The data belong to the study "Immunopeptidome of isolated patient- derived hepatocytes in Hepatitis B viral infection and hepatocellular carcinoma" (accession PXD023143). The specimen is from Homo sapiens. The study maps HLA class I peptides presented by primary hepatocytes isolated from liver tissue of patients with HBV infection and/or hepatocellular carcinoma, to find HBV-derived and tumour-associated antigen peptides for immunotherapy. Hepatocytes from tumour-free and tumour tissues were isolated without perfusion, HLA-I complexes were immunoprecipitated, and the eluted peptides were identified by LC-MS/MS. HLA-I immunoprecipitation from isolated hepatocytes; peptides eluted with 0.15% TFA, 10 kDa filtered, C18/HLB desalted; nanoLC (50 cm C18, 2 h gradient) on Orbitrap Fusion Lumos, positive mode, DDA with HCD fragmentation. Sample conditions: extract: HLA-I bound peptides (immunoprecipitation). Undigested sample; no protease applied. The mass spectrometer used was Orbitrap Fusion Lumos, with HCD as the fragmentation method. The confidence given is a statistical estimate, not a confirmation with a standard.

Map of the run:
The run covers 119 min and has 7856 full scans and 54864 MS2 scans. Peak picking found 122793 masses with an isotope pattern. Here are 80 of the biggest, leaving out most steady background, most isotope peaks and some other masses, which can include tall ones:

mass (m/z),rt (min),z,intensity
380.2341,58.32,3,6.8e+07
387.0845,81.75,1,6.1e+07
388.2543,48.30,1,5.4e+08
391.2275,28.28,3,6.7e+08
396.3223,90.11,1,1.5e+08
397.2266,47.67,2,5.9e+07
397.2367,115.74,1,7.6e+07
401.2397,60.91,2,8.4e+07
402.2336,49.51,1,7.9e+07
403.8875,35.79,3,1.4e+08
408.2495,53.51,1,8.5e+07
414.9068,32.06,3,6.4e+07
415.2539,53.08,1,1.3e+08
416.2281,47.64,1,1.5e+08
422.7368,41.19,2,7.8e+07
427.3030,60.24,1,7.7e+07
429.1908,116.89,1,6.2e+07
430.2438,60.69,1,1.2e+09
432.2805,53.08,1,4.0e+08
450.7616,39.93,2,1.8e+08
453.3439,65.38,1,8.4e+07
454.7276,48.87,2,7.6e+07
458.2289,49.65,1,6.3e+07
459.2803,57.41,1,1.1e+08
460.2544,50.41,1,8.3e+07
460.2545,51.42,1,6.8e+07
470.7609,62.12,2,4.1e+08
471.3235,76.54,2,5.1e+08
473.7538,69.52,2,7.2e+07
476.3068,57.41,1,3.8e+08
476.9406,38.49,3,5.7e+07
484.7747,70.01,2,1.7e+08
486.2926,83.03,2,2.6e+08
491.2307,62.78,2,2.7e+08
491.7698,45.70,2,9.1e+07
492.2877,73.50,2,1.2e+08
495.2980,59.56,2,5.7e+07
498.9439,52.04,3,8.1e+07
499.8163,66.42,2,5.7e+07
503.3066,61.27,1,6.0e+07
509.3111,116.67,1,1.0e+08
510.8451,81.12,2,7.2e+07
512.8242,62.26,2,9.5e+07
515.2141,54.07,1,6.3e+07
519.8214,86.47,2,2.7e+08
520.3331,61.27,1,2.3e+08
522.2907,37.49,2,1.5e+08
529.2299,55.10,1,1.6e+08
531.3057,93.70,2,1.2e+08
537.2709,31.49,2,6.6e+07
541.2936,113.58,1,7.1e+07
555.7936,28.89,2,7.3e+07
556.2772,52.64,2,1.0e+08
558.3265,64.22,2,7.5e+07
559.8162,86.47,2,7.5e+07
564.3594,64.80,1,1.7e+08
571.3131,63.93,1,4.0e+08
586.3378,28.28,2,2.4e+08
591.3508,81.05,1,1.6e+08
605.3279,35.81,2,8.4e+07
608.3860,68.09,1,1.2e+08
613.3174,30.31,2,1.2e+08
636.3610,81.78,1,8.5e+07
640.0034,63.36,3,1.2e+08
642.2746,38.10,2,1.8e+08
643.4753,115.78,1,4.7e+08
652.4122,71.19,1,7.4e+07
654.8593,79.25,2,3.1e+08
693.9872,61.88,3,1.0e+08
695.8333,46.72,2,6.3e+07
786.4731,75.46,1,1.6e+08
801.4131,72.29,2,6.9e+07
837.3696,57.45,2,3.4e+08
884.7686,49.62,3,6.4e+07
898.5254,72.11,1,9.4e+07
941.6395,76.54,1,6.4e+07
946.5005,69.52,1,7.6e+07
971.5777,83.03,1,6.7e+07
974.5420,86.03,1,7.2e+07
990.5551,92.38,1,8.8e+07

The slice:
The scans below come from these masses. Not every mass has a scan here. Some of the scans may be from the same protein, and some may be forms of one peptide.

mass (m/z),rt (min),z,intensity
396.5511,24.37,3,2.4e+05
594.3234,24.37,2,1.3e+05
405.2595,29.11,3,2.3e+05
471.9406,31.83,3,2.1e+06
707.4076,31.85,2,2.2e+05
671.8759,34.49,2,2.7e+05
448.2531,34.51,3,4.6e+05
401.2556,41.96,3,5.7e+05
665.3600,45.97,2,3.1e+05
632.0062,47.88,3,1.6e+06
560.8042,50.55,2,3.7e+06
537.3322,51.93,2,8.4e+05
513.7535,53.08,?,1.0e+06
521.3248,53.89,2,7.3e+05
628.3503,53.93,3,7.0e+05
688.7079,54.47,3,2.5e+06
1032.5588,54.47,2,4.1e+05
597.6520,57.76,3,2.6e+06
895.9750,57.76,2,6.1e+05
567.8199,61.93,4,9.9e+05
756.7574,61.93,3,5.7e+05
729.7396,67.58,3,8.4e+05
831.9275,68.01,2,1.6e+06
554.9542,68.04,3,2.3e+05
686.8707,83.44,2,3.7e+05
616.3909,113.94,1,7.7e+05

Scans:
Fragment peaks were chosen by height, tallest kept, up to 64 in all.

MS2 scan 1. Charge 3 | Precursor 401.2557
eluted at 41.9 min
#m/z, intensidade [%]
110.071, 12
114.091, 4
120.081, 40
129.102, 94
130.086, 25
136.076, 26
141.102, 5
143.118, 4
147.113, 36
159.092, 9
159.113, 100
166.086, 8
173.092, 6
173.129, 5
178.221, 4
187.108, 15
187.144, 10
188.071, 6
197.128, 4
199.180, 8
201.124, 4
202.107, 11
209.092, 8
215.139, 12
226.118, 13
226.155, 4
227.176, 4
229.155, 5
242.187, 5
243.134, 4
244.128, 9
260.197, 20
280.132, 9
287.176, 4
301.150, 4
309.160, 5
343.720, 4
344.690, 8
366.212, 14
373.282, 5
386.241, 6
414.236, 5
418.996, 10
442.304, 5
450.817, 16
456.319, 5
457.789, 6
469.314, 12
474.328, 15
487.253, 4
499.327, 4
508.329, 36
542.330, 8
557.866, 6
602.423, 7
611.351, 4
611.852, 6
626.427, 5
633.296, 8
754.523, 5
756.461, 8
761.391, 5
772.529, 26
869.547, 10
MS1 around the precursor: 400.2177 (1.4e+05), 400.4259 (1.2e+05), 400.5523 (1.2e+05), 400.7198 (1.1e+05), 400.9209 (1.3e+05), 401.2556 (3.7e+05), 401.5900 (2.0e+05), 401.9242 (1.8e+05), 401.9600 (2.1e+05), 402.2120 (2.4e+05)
Fragment ions: y1 +K 147.113, y2 +L 260.197, y3 +I 373.282, y3^2 187.144, y4 +T 474.328, y5 +K 602.423, y7 +GL 772.529, y8^2 +K 450.817, y9^2 +D 508.329, y10^2 +V 557.866, b2 +SV 187.108, b5 +DKG 487.253, b5^2 244.128, y1-18 129.102, y1-17 130.086, y2-18 242.187, y4-18 456.319, y4-17^2 229.155, y7-18 754.523, y8-17^2 442.304, y9-18^2 499.327, a2 159.113, TI-18 internal 197.128, IL-28 internal 199.180, TI internal 215.139, IL internal 227.176, DKG internal 301.150, DKGL internal 414.236
Possible sequences:
#1 SVDKGLKTILK | firm
Source protein: Trifunctional enzyme subunit alpha, mitochondrial (HADHA, P40939)

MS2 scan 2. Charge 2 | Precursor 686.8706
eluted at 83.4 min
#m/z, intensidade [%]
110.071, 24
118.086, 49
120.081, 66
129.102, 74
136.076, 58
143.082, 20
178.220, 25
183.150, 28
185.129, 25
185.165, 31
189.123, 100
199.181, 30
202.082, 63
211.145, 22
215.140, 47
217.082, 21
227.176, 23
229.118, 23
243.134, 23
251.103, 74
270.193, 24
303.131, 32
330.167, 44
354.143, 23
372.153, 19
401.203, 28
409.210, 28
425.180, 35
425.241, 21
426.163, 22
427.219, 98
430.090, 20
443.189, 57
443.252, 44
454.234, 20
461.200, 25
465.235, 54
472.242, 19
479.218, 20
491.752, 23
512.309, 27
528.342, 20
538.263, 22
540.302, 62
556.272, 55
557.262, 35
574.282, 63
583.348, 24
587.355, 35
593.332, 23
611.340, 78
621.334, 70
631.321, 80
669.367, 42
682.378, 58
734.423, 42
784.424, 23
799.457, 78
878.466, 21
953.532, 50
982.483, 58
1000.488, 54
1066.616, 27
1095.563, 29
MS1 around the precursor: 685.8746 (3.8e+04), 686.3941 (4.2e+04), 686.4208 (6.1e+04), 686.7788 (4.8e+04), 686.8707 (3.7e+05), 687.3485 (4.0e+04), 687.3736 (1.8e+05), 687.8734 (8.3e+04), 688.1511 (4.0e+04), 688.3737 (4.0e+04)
Fragment ions: y1 +V 118.086, y2 +A 189.123, y8 799.457, b2 +SN 202.082, b3 +T 303.131, b5 +SA 461.200, b6 +L 574.282, b8 +PI 784.424, b10 +SE 1000.488, b4-18 372.153, b5-18 443.189, b6-18 556.272, b6-17 557.262, b10-18 982.483, b11-18 1095.563, ISE internal 330.167, SEIA internal 401.203, PISE internal 427.219, ISEI internal 443.252, PISEI internal 540.302, PISEIA internal 611.340
Possible sequences:
#1 SNTSALPISEIAAV | firm
Source protein: Trifunctional enzyme subunit alpha, mitochondrial (HADHA, P40939)

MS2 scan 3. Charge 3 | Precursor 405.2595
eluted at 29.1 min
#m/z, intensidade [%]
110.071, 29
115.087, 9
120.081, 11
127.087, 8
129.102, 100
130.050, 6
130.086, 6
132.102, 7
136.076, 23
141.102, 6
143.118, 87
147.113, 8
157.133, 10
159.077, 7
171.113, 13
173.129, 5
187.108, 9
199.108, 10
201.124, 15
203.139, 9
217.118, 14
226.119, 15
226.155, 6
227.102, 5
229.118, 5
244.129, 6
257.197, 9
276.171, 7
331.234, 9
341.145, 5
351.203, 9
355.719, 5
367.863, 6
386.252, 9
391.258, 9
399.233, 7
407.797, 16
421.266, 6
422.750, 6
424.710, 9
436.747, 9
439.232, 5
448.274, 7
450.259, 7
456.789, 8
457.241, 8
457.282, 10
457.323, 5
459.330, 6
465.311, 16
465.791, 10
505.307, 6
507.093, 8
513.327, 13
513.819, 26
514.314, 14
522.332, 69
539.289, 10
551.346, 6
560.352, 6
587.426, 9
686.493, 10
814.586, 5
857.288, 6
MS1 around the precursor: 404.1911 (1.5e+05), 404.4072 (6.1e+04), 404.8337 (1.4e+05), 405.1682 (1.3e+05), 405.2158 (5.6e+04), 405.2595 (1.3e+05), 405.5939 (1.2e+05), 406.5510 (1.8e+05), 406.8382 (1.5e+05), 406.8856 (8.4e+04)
Fragment ions: y1 +L 132.102, y2 +A 203.139, y3 +K 331.234, y4 +K 459.330, y5 +K 587.426, y6 +V 686.493, y7 +K 814.586, y7^2 407.797, y8^2 +D 465.311, y9^2 +N 522.332, y10^3 +L 386.252, b2 +GL 171.113, y9-18^2 513.327, y9-17^2 513.819, a2 143.118, NDKV internal 457.241
Possible sequences:
#1 GLNDKVKKKAL | firm
Source protein: Trifunctional enzyme subunit alpha, mitochondrial (HADHA, P40939)

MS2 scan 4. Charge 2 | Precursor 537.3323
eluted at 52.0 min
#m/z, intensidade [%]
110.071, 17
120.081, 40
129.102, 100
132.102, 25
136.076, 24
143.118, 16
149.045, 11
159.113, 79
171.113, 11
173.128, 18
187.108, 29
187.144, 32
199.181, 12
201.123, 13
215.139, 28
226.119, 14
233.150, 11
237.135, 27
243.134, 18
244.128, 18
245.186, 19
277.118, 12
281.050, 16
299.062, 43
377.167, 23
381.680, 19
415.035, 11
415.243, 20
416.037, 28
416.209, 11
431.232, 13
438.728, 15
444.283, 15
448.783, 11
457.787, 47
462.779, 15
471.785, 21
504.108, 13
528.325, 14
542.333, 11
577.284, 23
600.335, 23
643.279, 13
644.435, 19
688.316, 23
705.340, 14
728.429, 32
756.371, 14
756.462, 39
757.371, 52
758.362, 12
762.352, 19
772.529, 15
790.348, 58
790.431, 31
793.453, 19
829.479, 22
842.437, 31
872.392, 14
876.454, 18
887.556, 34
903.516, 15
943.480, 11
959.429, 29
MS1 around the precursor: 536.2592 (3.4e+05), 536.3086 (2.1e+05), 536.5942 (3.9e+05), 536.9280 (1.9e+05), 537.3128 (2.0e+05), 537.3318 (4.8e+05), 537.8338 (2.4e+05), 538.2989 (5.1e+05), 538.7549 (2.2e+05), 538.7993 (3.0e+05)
Compared with scan 1, this peptide measures about 128.10 Da lighter. The peaks in common include scan 1's b2 and b5^2. Moved by the same mass, divided by the ion's charge: that scan's y2 to 132.102 (y1 here), y3 to 245.186 (y2 here), y7 to 644.435 (y6 here), y9^2 to 444.283 (y8^2 here).
Fragment ions: y1 +L 132.102, y2 +I 245.186, y6 644.435, y7 +K 772.529, y8 +D 887.556, y8^2 444.283, b2 +SV 187.108, b5^2 +DKG 244.128, b6 +L 600.335, b7 +K 728.429, b8 +T 829.479, b8^2 415.243, b9^2 +I 471.785, b9-18^2 462.779, a2 159.113, precursor-18^2 528.325
Possible sequences:
#1 SVDKGLKTIL | firm
Source protein: Trifunctional enzyme subunit alpha, mitochondrial (HADHA, P40939)

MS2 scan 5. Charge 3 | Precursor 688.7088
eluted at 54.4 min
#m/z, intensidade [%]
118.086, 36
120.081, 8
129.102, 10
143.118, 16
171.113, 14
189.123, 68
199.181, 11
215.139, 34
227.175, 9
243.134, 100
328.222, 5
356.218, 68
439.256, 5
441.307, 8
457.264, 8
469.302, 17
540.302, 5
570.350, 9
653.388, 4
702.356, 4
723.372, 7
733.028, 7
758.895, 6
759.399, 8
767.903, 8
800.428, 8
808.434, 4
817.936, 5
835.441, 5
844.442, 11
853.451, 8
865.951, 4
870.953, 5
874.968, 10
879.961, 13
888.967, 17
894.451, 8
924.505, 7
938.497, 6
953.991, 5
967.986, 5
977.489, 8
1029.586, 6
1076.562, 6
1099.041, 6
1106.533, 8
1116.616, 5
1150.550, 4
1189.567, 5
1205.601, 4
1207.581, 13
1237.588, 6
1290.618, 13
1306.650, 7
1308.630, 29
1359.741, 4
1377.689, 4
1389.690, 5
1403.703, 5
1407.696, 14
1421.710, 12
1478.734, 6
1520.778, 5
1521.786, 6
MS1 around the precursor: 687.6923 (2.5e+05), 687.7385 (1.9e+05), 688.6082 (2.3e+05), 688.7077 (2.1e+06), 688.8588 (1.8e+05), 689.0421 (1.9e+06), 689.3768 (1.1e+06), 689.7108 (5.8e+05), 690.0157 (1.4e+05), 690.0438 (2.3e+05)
Fragment ions: y1 +V 118.086, y2 +A 189.123, b2 +LE 243.134, b3 +I 356.218, b4 +I 469.302, b5 +T 570.350, b9 1029.586, b10 +S 1116.616, b12 +KD 1359.741, b16^2 853.451, b17^2 +A 888.967, b18^2 +V 938.497, y2-18 171.113, b6-18 653.388, b16-18^2 844.442, b17-18^2 879.961, a2 215.139, a3 328.222, a4 441.307, II-28 internal 199.181, II internal 227.175, EIIT internal 457.264
Possible sequences:
#1 LEIITTEKTSKDTSASAVAV | firm
Source protein: Trifunctional enzyme subunit alpha, mitochondrial (HADHA, P40939)

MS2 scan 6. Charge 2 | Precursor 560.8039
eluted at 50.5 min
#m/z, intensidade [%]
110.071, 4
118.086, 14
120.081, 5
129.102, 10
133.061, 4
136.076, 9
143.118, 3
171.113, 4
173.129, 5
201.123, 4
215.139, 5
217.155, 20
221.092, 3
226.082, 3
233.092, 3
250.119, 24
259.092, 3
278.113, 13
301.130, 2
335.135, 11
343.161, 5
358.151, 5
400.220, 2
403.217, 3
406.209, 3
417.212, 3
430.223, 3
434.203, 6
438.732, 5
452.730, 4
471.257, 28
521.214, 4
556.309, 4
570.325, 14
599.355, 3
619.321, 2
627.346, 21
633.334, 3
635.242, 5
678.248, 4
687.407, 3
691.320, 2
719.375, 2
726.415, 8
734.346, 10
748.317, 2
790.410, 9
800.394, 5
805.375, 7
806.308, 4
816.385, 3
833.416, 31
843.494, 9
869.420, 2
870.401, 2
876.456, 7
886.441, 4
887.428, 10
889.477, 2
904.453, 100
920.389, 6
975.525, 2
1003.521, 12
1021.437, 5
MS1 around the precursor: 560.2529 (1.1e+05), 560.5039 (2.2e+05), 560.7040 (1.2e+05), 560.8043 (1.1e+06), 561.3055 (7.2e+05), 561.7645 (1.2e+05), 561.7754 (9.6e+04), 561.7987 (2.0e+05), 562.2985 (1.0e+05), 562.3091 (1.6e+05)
Fragment ions: y1 +V 118.086, y2 +V 217.155, y7 687.407, y9 +GV 843.494, b2 +NY 278.113, b3 +G 335.135, b4 +V 434.203, b6 +KG 619.321, b7 +D 734.346, b8 +V 833.416, b8^2 417.212, b9 +A 904.453, b9^2 452.730, b10 +V 1003.521, b8-17 816.385, b9-18 886.441, b9-17 887.428, a2 250.119, a4 406.209, a9 876.456, a10 975.525, VA-28 internal 143.118, VA internal 171.113, YG internal 221.092, GDVA internal 343.161, VKGD internal 400.220, immonium Y 136.076
Possible sequences:
#1 NYGVKGDVAVV | firm
Source protein: Trifunctional enzyme subunit alpha, mitochondrial (HADHA, P40939)

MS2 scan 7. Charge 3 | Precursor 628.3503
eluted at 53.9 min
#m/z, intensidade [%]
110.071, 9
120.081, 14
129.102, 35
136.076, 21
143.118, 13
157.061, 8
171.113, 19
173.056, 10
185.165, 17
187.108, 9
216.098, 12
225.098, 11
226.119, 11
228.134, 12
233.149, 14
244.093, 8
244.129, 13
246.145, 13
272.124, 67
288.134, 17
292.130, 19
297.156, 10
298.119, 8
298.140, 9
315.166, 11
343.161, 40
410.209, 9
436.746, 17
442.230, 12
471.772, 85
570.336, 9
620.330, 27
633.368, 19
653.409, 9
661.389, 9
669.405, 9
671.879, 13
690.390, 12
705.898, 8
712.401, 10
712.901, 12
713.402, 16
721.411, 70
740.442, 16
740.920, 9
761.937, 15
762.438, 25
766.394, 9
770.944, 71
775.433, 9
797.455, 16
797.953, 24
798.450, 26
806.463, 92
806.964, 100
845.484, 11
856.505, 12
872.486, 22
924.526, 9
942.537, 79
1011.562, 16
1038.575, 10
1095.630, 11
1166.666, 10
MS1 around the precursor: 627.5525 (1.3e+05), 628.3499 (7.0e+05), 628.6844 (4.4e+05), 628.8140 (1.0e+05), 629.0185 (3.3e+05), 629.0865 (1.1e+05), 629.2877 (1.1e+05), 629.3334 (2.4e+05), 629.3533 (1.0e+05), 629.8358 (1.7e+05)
Fragment ions: y2 +TL 233.149, y6 661.389, y7 +N 775.433, y8 +P 872.486, y8^2 436.746, y12^2 671.879, y13^2 +V 721.411, y14^2 +V 770.944, y15^2 +A 806.463, b2 +GD 173.056, b3 +V 272.124, b4 +A 343.161, b5 +V 442.230, b9 924.526, b10 +S 1011.562, y13-18^2 712.401, y13-17^2 712.901, y14-18^2 761.937, y14-17^2 762.438, y15-18^2 797.455, y15-17^2 797.953, a3 244.129, a4 315.166, VA-28 internal 143.118, VA internal 171.113, NT internal 216.098, IN internal 228.134, y13-17^2 isotope 713.402, y15-17^2 isotope 798.450, y15^2 isotope 806.964
Possible sequences:
#1 GDVAVVRINSPNSKVNTL | firm
Source protein: Trifunctional enzyme subunit alpha, mitochondrial (HADHA, P40939)

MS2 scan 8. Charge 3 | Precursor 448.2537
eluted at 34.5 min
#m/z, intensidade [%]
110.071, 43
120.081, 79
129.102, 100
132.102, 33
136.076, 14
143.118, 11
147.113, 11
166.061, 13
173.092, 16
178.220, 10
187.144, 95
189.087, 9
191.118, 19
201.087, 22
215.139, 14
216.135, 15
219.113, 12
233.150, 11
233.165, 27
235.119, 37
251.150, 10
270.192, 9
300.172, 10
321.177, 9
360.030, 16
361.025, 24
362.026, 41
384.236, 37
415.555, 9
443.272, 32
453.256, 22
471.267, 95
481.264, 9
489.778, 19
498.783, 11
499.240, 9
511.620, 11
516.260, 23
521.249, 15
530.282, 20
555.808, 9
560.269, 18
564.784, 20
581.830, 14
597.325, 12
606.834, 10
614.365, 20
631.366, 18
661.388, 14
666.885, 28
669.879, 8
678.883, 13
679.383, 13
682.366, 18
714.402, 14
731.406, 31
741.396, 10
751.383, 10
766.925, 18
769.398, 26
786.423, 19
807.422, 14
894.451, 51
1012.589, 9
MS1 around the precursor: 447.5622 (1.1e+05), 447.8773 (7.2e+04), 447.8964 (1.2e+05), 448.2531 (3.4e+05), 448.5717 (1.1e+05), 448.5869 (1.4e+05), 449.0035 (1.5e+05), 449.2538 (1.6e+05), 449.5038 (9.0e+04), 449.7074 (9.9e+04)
Against scan 7, the neutral mass is about 540.29 Da lighter. Recurring here: scan 7's y2 and y6. Shifted by that mass: that scan's b9 to 384.236 (b3 here), b10 to 471.267 (b4 here).
Fragment ions: y1 +L 132.102, y2 +T 233.150, y6 661.388, b2 +RI 270.192, b3 +N 384.236, b4 +S 471.267, b6 +PN 682.366, b7 +S 769.398, b9^2 +KV 498.783, b10^2 +N 555.808, y2-18 215.139, b4-18 453.256, b7-18 751.383, b9-18^2 489.778, b11-18^2 597.325, a4 443.272, a7 741.396
Possible sequences:
#1 RINSPNSKVNTL | firm
Source protein: Trifunctional enzyme subunit alpha, mitochondrial (HADHA, P40939)

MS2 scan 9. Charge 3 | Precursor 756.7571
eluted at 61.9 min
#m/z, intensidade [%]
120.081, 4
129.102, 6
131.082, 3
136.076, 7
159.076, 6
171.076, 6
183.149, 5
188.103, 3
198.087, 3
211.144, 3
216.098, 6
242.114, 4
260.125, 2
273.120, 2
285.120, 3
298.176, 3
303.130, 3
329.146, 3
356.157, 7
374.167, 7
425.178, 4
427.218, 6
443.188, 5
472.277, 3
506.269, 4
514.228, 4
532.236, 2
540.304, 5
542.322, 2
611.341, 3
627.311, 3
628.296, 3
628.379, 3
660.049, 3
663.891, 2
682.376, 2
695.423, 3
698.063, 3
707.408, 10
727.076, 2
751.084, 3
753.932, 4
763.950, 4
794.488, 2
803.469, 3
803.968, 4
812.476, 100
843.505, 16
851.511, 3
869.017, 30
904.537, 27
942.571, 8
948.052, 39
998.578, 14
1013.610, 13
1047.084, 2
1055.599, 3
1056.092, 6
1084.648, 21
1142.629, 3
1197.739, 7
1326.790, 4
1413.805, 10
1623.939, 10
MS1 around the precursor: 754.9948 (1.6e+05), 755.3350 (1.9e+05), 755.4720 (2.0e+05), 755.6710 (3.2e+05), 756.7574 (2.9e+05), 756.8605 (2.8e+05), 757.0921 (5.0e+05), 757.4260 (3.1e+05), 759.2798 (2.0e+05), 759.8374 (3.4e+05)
Fragment ions: y4 472.277, y5 +R 628.379, y7 +SK 843.505, y8 +V 942.571, y9 +A 1013.610, y10 +A 1084.648, y11 +I 1197.739, y12^2 +E 663.891, y13 +S 1413.805, y13^2 707.408, y14^2 +I 763.950, y15 +P 1623.939, y15^2 812.476, y16^2 +L 869.017, y17^2 +A 904.537, y18^2 +S 948.052, y19^2 +T 998.578, y20^2 +N 1055.599, b2 +AS 159.076, b3 +N 273.120, b4 +T 374.167, b6 +SA 532.236, y15-18^2 803.469, y15-17^2 803.968, y20-17^2 1047.084, b4-18 356.157, b5-18 443.188, b6-18 514.228, b7-18 627.311, b7-17 628.296, a2 131.082, precursor-17^3 751.084, LP-28 internal 183.149, NT-28 internal 188.103, NT-18 internal 198.087, LP internal 211.144, NT internal 216.098, TSA-18 internal 242.114, TSA internal 260.125, SNT-18 internal 285.120, PIS internal 298.176, SNT internal 303.130, PISE internal 427.218, PISEI internal 540.304, PISEIA internal 611.341, y20^2 isotope 1056.092
Possible sequences:
#1 ASNTSALPISEIAAVSKRPEKV | firm
Source protein: Trifunctional enzyme subunit alpha, mitochondrial (HADHA, P40939)

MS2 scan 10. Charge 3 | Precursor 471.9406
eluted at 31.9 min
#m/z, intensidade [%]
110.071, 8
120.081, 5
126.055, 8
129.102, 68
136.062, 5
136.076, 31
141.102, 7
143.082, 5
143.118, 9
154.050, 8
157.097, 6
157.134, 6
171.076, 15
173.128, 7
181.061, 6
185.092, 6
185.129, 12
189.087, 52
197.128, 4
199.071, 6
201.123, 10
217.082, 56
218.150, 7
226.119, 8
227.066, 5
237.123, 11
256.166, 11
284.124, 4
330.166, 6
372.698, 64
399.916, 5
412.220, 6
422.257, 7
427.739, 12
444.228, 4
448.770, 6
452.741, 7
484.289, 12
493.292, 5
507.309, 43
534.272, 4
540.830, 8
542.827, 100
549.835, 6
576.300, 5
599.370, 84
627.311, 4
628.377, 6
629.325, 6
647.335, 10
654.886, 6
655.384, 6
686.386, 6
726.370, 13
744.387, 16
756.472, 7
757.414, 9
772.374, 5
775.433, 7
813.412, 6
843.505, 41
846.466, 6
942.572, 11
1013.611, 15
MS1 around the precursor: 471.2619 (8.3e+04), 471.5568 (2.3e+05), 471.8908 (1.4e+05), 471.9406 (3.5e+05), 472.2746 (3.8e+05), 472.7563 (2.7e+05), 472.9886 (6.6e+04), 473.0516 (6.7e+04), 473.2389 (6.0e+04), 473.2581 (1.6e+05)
Compared with scan 9, this peptide measures about 854.45 Da lighter. The peaks in common include scan 9's y5, y7, y8 and y9.
Fragment ions: y5 628.377, y6 +K 756.472, y7 +S 843.505, y7^2 422.257, y8 +V 942.572, y9 +A 1013.611, y9^2 507.309, y10^2 +A 542.827, y11^2 +I 599.370, y11^3 399.916, b2 +SE 217.082, b3 +I 330.166, y12-18^2 654.886, y12-17^2 655.384, b2-18 199.071, a2 189.087, AA internal 143.082, IA-28 internal 157.134, IA internal 185.129, IAA internal 256.166
Possible sequences:
#1 SEIAAVSKRPEKV | firm
Source protein: Trifunctional enzyme subunit alpha, mitochondrial (HADHA, P40939)
Likely also present: PADKTNVKA/2 at m/z 472.26, with y2 218.150, b3 284.124, b4 412.220, b6 627.311, y7 775.433, y8 846.466

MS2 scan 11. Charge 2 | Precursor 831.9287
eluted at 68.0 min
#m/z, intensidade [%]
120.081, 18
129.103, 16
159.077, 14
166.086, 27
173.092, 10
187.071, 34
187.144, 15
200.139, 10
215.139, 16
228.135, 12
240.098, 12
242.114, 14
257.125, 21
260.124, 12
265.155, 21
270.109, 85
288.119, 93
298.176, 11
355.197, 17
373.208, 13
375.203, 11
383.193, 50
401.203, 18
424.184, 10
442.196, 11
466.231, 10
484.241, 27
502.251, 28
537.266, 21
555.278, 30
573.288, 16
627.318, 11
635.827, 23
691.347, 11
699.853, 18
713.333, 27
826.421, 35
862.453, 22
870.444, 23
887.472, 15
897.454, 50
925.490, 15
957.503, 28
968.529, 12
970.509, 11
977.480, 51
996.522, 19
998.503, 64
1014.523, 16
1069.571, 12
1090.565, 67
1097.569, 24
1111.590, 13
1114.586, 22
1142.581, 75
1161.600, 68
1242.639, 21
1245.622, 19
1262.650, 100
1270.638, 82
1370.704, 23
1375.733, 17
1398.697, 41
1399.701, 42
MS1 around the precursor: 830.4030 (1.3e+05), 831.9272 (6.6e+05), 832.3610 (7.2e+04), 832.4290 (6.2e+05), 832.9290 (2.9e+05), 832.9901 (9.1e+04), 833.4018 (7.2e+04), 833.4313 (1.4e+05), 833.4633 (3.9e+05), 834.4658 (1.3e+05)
Fragment ions: y1 +F 166.086, y2 +V 265.155, y7 862.453, y8 +D 977.480, y9 +L 1090.565, y10 +A 1161.600, y11 +T 1262.650, y12 +L 1375.733, b2 +DA 187.071, b3 +T 288.119, b4 +L 401.203, b5 +T 502.251, b6 +A 573.288, b9 +LDR 957.503, b10 +G 1014.523, b11 +Q 1142.581, b12 +Q 1270.638, b12^2 635.827, b13 +Q 1398.697, b13^2 699.853, y3-18 375.203, y11-17 1245.622, b3-18 270.109, b4-18 383.193, b5-18 484.241, b6-18 555.278, a2 159.077, a3 260.124, a4 373.208, a11 1114.586, a12 1242.639, a13 1370.704, AT internal 173.092, TL-28 internal 187.144, QV-28 internal 200.139, TL internal 215.139, QV internal 228.135, QQ internal 257.125, immonium F 120.081, b13 isotope 1399.701
Possible sequences:
#1 DATLTALDRGQQQVF | firm
Source protein: Trifunctional enzyme subunit alpha, mitochondrial (HADHA, P40939)

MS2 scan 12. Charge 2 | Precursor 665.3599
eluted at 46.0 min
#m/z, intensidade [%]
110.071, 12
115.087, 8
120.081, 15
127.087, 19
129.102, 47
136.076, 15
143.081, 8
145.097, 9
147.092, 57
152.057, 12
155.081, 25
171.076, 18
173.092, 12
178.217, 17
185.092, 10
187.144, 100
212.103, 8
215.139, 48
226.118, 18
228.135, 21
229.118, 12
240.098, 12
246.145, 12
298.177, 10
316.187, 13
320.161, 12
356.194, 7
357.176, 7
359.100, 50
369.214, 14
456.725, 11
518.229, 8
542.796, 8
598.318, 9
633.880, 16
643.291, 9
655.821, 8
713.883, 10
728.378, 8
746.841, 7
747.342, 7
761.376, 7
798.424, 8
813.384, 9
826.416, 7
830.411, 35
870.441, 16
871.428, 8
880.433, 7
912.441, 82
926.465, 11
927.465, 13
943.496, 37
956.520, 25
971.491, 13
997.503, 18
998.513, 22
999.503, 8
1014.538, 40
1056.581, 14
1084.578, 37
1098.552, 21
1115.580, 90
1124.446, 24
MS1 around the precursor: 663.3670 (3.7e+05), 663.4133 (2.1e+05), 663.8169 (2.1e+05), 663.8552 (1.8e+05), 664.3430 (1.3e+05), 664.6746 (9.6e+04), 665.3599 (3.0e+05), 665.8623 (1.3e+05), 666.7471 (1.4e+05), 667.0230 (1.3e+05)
Fragment ions: y2 +QV 246.145, y7 830.411, y8 +L 943.496, y9 +A 1014.538, y10 +T 1115.580, b2 +TL 215.139, b3 +T 316.187, b9 956.520, b10 +Q 1084.578, b10^2 542.796, y2-18 228.135, y2-17 229.118, y3-18 356.194, y3-17 357.176, y7-17 813.384, y8-17 926.465, y9-17 997.503, y10-17 1098.552, b3-18 298.177, b4-18 369.214, a2 187.144, a10 1056.581, TA-28 internal 145.097, TA-18 internal 155.081, TA internal 173.092, y8-17 isotope 927.465, y9-17 isotope 998.513
Possible sequences:
#1 TLTALDRGQQQV | firm
Source protein: Trifunctional enzyme subunit alpha, mitochondrial (HADHA, P40939)

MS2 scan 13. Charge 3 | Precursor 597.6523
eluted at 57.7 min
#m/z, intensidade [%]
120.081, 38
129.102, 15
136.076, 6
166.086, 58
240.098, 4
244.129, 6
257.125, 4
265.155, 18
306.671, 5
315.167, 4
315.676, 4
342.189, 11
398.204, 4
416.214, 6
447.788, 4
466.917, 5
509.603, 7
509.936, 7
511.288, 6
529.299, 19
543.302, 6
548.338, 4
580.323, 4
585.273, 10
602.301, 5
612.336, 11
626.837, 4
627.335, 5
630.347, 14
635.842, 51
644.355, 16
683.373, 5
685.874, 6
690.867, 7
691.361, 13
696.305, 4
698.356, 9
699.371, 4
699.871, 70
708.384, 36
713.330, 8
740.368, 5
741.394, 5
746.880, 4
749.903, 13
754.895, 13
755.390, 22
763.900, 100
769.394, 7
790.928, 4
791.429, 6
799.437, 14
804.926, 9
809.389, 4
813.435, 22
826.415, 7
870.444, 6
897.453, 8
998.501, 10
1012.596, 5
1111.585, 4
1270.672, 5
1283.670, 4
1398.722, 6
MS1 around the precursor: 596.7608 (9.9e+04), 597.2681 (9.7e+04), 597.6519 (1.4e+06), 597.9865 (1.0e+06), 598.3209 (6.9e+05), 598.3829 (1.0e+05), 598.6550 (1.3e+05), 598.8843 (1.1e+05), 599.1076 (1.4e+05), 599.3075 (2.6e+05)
Compared with scan 11, the neutral mass is about 128.09 Da heavier. Shared peaks include that scan's y1 and y2. Moved by the same mass: that scan's b2 to 315.167 (b3 here), b3 to 416.214 (b4 here), b4 to 529.299 (b5 here), b5 to 630.347 (b6 here), b11 to 1270.672 (b12 here).
Fragment ions: y1 +F 166.086, y2 +V 265.155, b2 +KD 244.129, b3 +A 315.167, b4 +T 416.214, b5 +L 529.299, b6 +T 630.347, b6^2 315.676, b10^2 543.302, b12 +GQ 1270.672, b12^2 635.842, b13 +Q 1398.722, b13^2 699.871, b14^2 +Q 763.900, b15^2 +V 813.435, b4-18 398.204, b5-18 511.288, b6-18 612.336, b6-18^2 306.671, b7-18 683.373, b7-18^2 342.189, b12-18^2 626.837, b13-18^2 690.867, b13-17^2 691.361, b14-18^2 754.895, b14-17^2 755.390, b15-17^2 804.926, QQ internal 257.125, immonium F 120.081, b12-18^2 isotope 627.335
Possible sequences:
#1 KDATLTALDRGQQQVF | firm
Source protein: Trifunctional enzyme subunit alpha, mitochondrial (HADHA, P40939)

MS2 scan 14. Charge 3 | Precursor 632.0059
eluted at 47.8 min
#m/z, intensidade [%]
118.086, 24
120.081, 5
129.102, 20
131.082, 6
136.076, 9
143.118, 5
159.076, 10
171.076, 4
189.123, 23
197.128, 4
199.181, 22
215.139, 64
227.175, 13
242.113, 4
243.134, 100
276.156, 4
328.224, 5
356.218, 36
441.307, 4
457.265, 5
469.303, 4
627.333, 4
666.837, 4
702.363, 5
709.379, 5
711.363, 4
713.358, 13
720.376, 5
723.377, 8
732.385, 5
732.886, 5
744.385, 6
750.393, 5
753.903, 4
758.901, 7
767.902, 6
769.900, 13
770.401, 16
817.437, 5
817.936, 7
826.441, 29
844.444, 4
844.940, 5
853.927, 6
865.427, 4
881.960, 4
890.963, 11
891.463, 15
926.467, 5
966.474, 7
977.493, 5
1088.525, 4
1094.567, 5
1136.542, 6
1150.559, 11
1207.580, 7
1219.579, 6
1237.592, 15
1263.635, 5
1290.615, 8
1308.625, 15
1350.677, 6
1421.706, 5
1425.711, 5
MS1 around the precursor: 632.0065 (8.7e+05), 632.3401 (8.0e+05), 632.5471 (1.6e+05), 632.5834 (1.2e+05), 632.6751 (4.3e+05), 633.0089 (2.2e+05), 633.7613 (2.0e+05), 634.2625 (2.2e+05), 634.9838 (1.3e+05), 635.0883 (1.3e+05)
Against scan 5, the neutral mass is about 170.11 Da lighter. Shared peaks include that scan's b2, b3, b4, y1 and y2.
Fragment ions: y1 +V 118.086, y2 +A 189.123, y3 +S 276.156, y9 865.427, y10 +T 966.474, y11 +K 1094.567, y14 +TTE 1425.711, y14^2 713.358, y15^2 +I 769.900, y16^2 +I 826.441, y17^2 +E 890.963, b2 +LE 243.134, b3 +I 356.218, b4 +I 469.303, y16-18^2 817.437, y16-17^2 817.936, y17-18^2 881.960, b16-18^2 844.444, b16-17^2 844.940, a2 215.139, a3 328.224, a4 441.307, SA-28 internal 131.082, SA internal 159.076, II-28 internal 199.181, II internal 227.175, EIIT internal 457.265, y15^2 isotope 770.401, y17^2 isotope 891.463
Possible sequences:
#1 LEIITTEKTSKDTSASAV | firm
Source protein: Trifunctional enzyme subunit alpha, mitochondrial (HADHA, P40939)

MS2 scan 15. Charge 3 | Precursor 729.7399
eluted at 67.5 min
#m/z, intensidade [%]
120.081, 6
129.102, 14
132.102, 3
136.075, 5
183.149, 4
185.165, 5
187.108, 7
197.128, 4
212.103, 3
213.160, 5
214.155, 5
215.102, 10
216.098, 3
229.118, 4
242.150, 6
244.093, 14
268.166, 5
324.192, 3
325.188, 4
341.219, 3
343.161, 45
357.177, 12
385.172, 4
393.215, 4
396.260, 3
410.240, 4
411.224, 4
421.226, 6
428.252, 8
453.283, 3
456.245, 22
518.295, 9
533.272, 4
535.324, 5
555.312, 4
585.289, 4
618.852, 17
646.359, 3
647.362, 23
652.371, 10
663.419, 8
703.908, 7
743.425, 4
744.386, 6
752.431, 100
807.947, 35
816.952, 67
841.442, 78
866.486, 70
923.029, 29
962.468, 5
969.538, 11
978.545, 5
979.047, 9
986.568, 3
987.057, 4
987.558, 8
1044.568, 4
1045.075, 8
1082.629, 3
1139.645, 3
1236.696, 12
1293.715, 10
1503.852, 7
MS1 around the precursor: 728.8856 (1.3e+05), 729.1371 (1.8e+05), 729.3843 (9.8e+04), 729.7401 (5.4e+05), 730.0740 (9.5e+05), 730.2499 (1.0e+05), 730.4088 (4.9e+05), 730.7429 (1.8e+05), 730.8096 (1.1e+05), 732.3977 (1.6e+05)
Fragment ions: y1 +I 132.102, y4 +ERT 518.295, y6 +PE 744.386, y7 +P 841.442, y7^2 421.226, y8 +K 969.538, y9 +L 1082.629, y10 +G 1139.645, y11 +P 1236.696, y11^2 618.852, y12 +G 1293.715, y12^2 647.362, y13^2 +L 703.908, y14 +P 1503.852, y14^2 752.431, y15^2 +E 816.952, y16^2 +V 866.486, y17^2 +L 923.029, y18^2 +Q 987.057, y19^2 +D 1044.568, b2 +VD 215.102, b3 +Q 343.161, b4 +L 456.245, b5 +V 555.312, y14-18^2 743.425, y15-18^2 807.947, y18-17^2 978.545, a2 187.108, a4 428.252, LV-28 internal 185.165, GPG internal 212.103, LV internal 213.160, QL-28 internal 214.155, DQ-28 internal 216.098, VE internal 229.118, QL internal 242.150, DQ internal 244.093, PLG internal 268.166, LGPG internal 325.188, QLV internal 341.219, DQL internal 357.177, PGLK internal 396.260, PLGPGL internal 535.324, y18-17^2 isotope 979.047, y18^2 isotope 987.558, y19^2 isotope 1045.075
Possible sequences:
#1 VDQLVEPLGPGLKPPEERTI | firm
Source protein: Trifunctional enzyme subunit alpha, mitochondrial (HADHA, P40939)

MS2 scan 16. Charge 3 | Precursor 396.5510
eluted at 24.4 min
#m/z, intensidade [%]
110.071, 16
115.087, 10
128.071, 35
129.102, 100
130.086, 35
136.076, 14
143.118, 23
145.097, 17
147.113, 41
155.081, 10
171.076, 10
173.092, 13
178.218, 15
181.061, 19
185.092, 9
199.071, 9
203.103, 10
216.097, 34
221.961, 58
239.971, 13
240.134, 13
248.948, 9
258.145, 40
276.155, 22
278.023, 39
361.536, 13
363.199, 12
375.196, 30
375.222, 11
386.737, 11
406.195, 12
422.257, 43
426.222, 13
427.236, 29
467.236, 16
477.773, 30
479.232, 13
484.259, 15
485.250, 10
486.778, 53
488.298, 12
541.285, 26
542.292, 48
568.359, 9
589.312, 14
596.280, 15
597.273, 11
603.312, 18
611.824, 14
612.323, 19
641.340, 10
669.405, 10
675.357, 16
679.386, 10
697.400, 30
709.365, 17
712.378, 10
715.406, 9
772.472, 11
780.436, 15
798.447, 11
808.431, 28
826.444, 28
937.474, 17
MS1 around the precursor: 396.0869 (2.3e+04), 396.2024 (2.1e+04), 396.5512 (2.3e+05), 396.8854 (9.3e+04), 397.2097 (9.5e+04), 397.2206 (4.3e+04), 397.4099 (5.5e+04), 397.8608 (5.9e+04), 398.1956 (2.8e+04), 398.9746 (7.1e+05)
Fragment ions: y1 +K 147.113, y2 +E 276.155, y3 +V 375.222, y6 +QRI 772.472, y6^2 386.737, y7^2 +A 422.257, y8^2 +E 486.778, b2 +SQ 216.097, y1-18 129.102, y1-17 130.086, y2-18 258.145, y8-18^2 477.773, y9-17^2 542.292, b2-17 199.071, EAQR internal 485.250
Possible sequences:
#1 SQEAQRIVEK | firm
Source protein: Trifunctional enzyme subunit alpha, mitochondrial (HADHA, P40939)

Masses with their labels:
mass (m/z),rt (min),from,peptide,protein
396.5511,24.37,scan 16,SQEAQRIVEK,HADHA
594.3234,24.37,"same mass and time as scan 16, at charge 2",SQEAQRIVEK,HADHA
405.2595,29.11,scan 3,GLNDKVKKKAL,HADHA
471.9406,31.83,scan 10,SEIAAVSKRPEKV,HADHA
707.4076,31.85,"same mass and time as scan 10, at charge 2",SEIAAVSKRPEKV,HADHA
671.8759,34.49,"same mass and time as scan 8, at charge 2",RINSPNSKVNTL,HADHA
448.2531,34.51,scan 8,RINSPNSKVNTL,HADHA
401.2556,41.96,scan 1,SVDKGLKTILK,HADHA
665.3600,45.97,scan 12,TLTALDRGQQQV,HADHA
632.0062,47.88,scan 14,LEIITTEKTSKDTSASAV,HADHA
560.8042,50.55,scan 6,NYGVKGDVAVV,HADHA
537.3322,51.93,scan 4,SVDKGLKTIL,HADHA
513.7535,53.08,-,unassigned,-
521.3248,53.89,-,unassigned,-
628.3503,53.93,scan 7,GDVAVVRINSPNSKVNTL,HADHA
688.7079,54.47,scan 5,LEIITTEKTSKDTSASAVAV,HADHA
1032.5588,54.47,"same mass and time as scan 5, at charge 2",LEIITTEKTSKDTSASAVAV,HADHA
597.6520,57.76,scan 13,KDATLTALDRGQQQVF,HADHA
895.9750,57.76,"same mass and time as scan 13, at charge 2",KDATLTALDRGQQQVF,HADHA
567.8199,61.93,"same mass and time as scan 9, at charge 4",ASNTSALPISEIAAVSKRPEKV,HADHA
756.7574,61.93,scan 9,ASNTSALPISEIAAVSKRPEKV,HADHA
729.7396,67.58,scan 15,VDQLVEPLGPGLKPPEERTI,HADHA
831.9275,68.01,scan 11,DATLTALDRGQQQVF,HADHA
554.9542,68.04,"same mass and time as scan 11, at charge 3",DATLTALDRGQQQVF,HADHA
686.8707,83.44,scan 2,SNTSALPISEIAAV,HADHA
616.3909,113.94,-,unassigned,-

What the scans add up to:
- Scans 1, 2, 3, 4, 5, 6, 7, 8, 9, 10, 11, 12, 13, 14, 15 and 16: 16 peptides of Trifunctional enzyme subunit alpha, mitochondrial (HADHA, P40939). These scans cover residues 42-64, 120-129, 218-237, 380-405, 407-417, 473-494 and 509-528 of its 763 residues.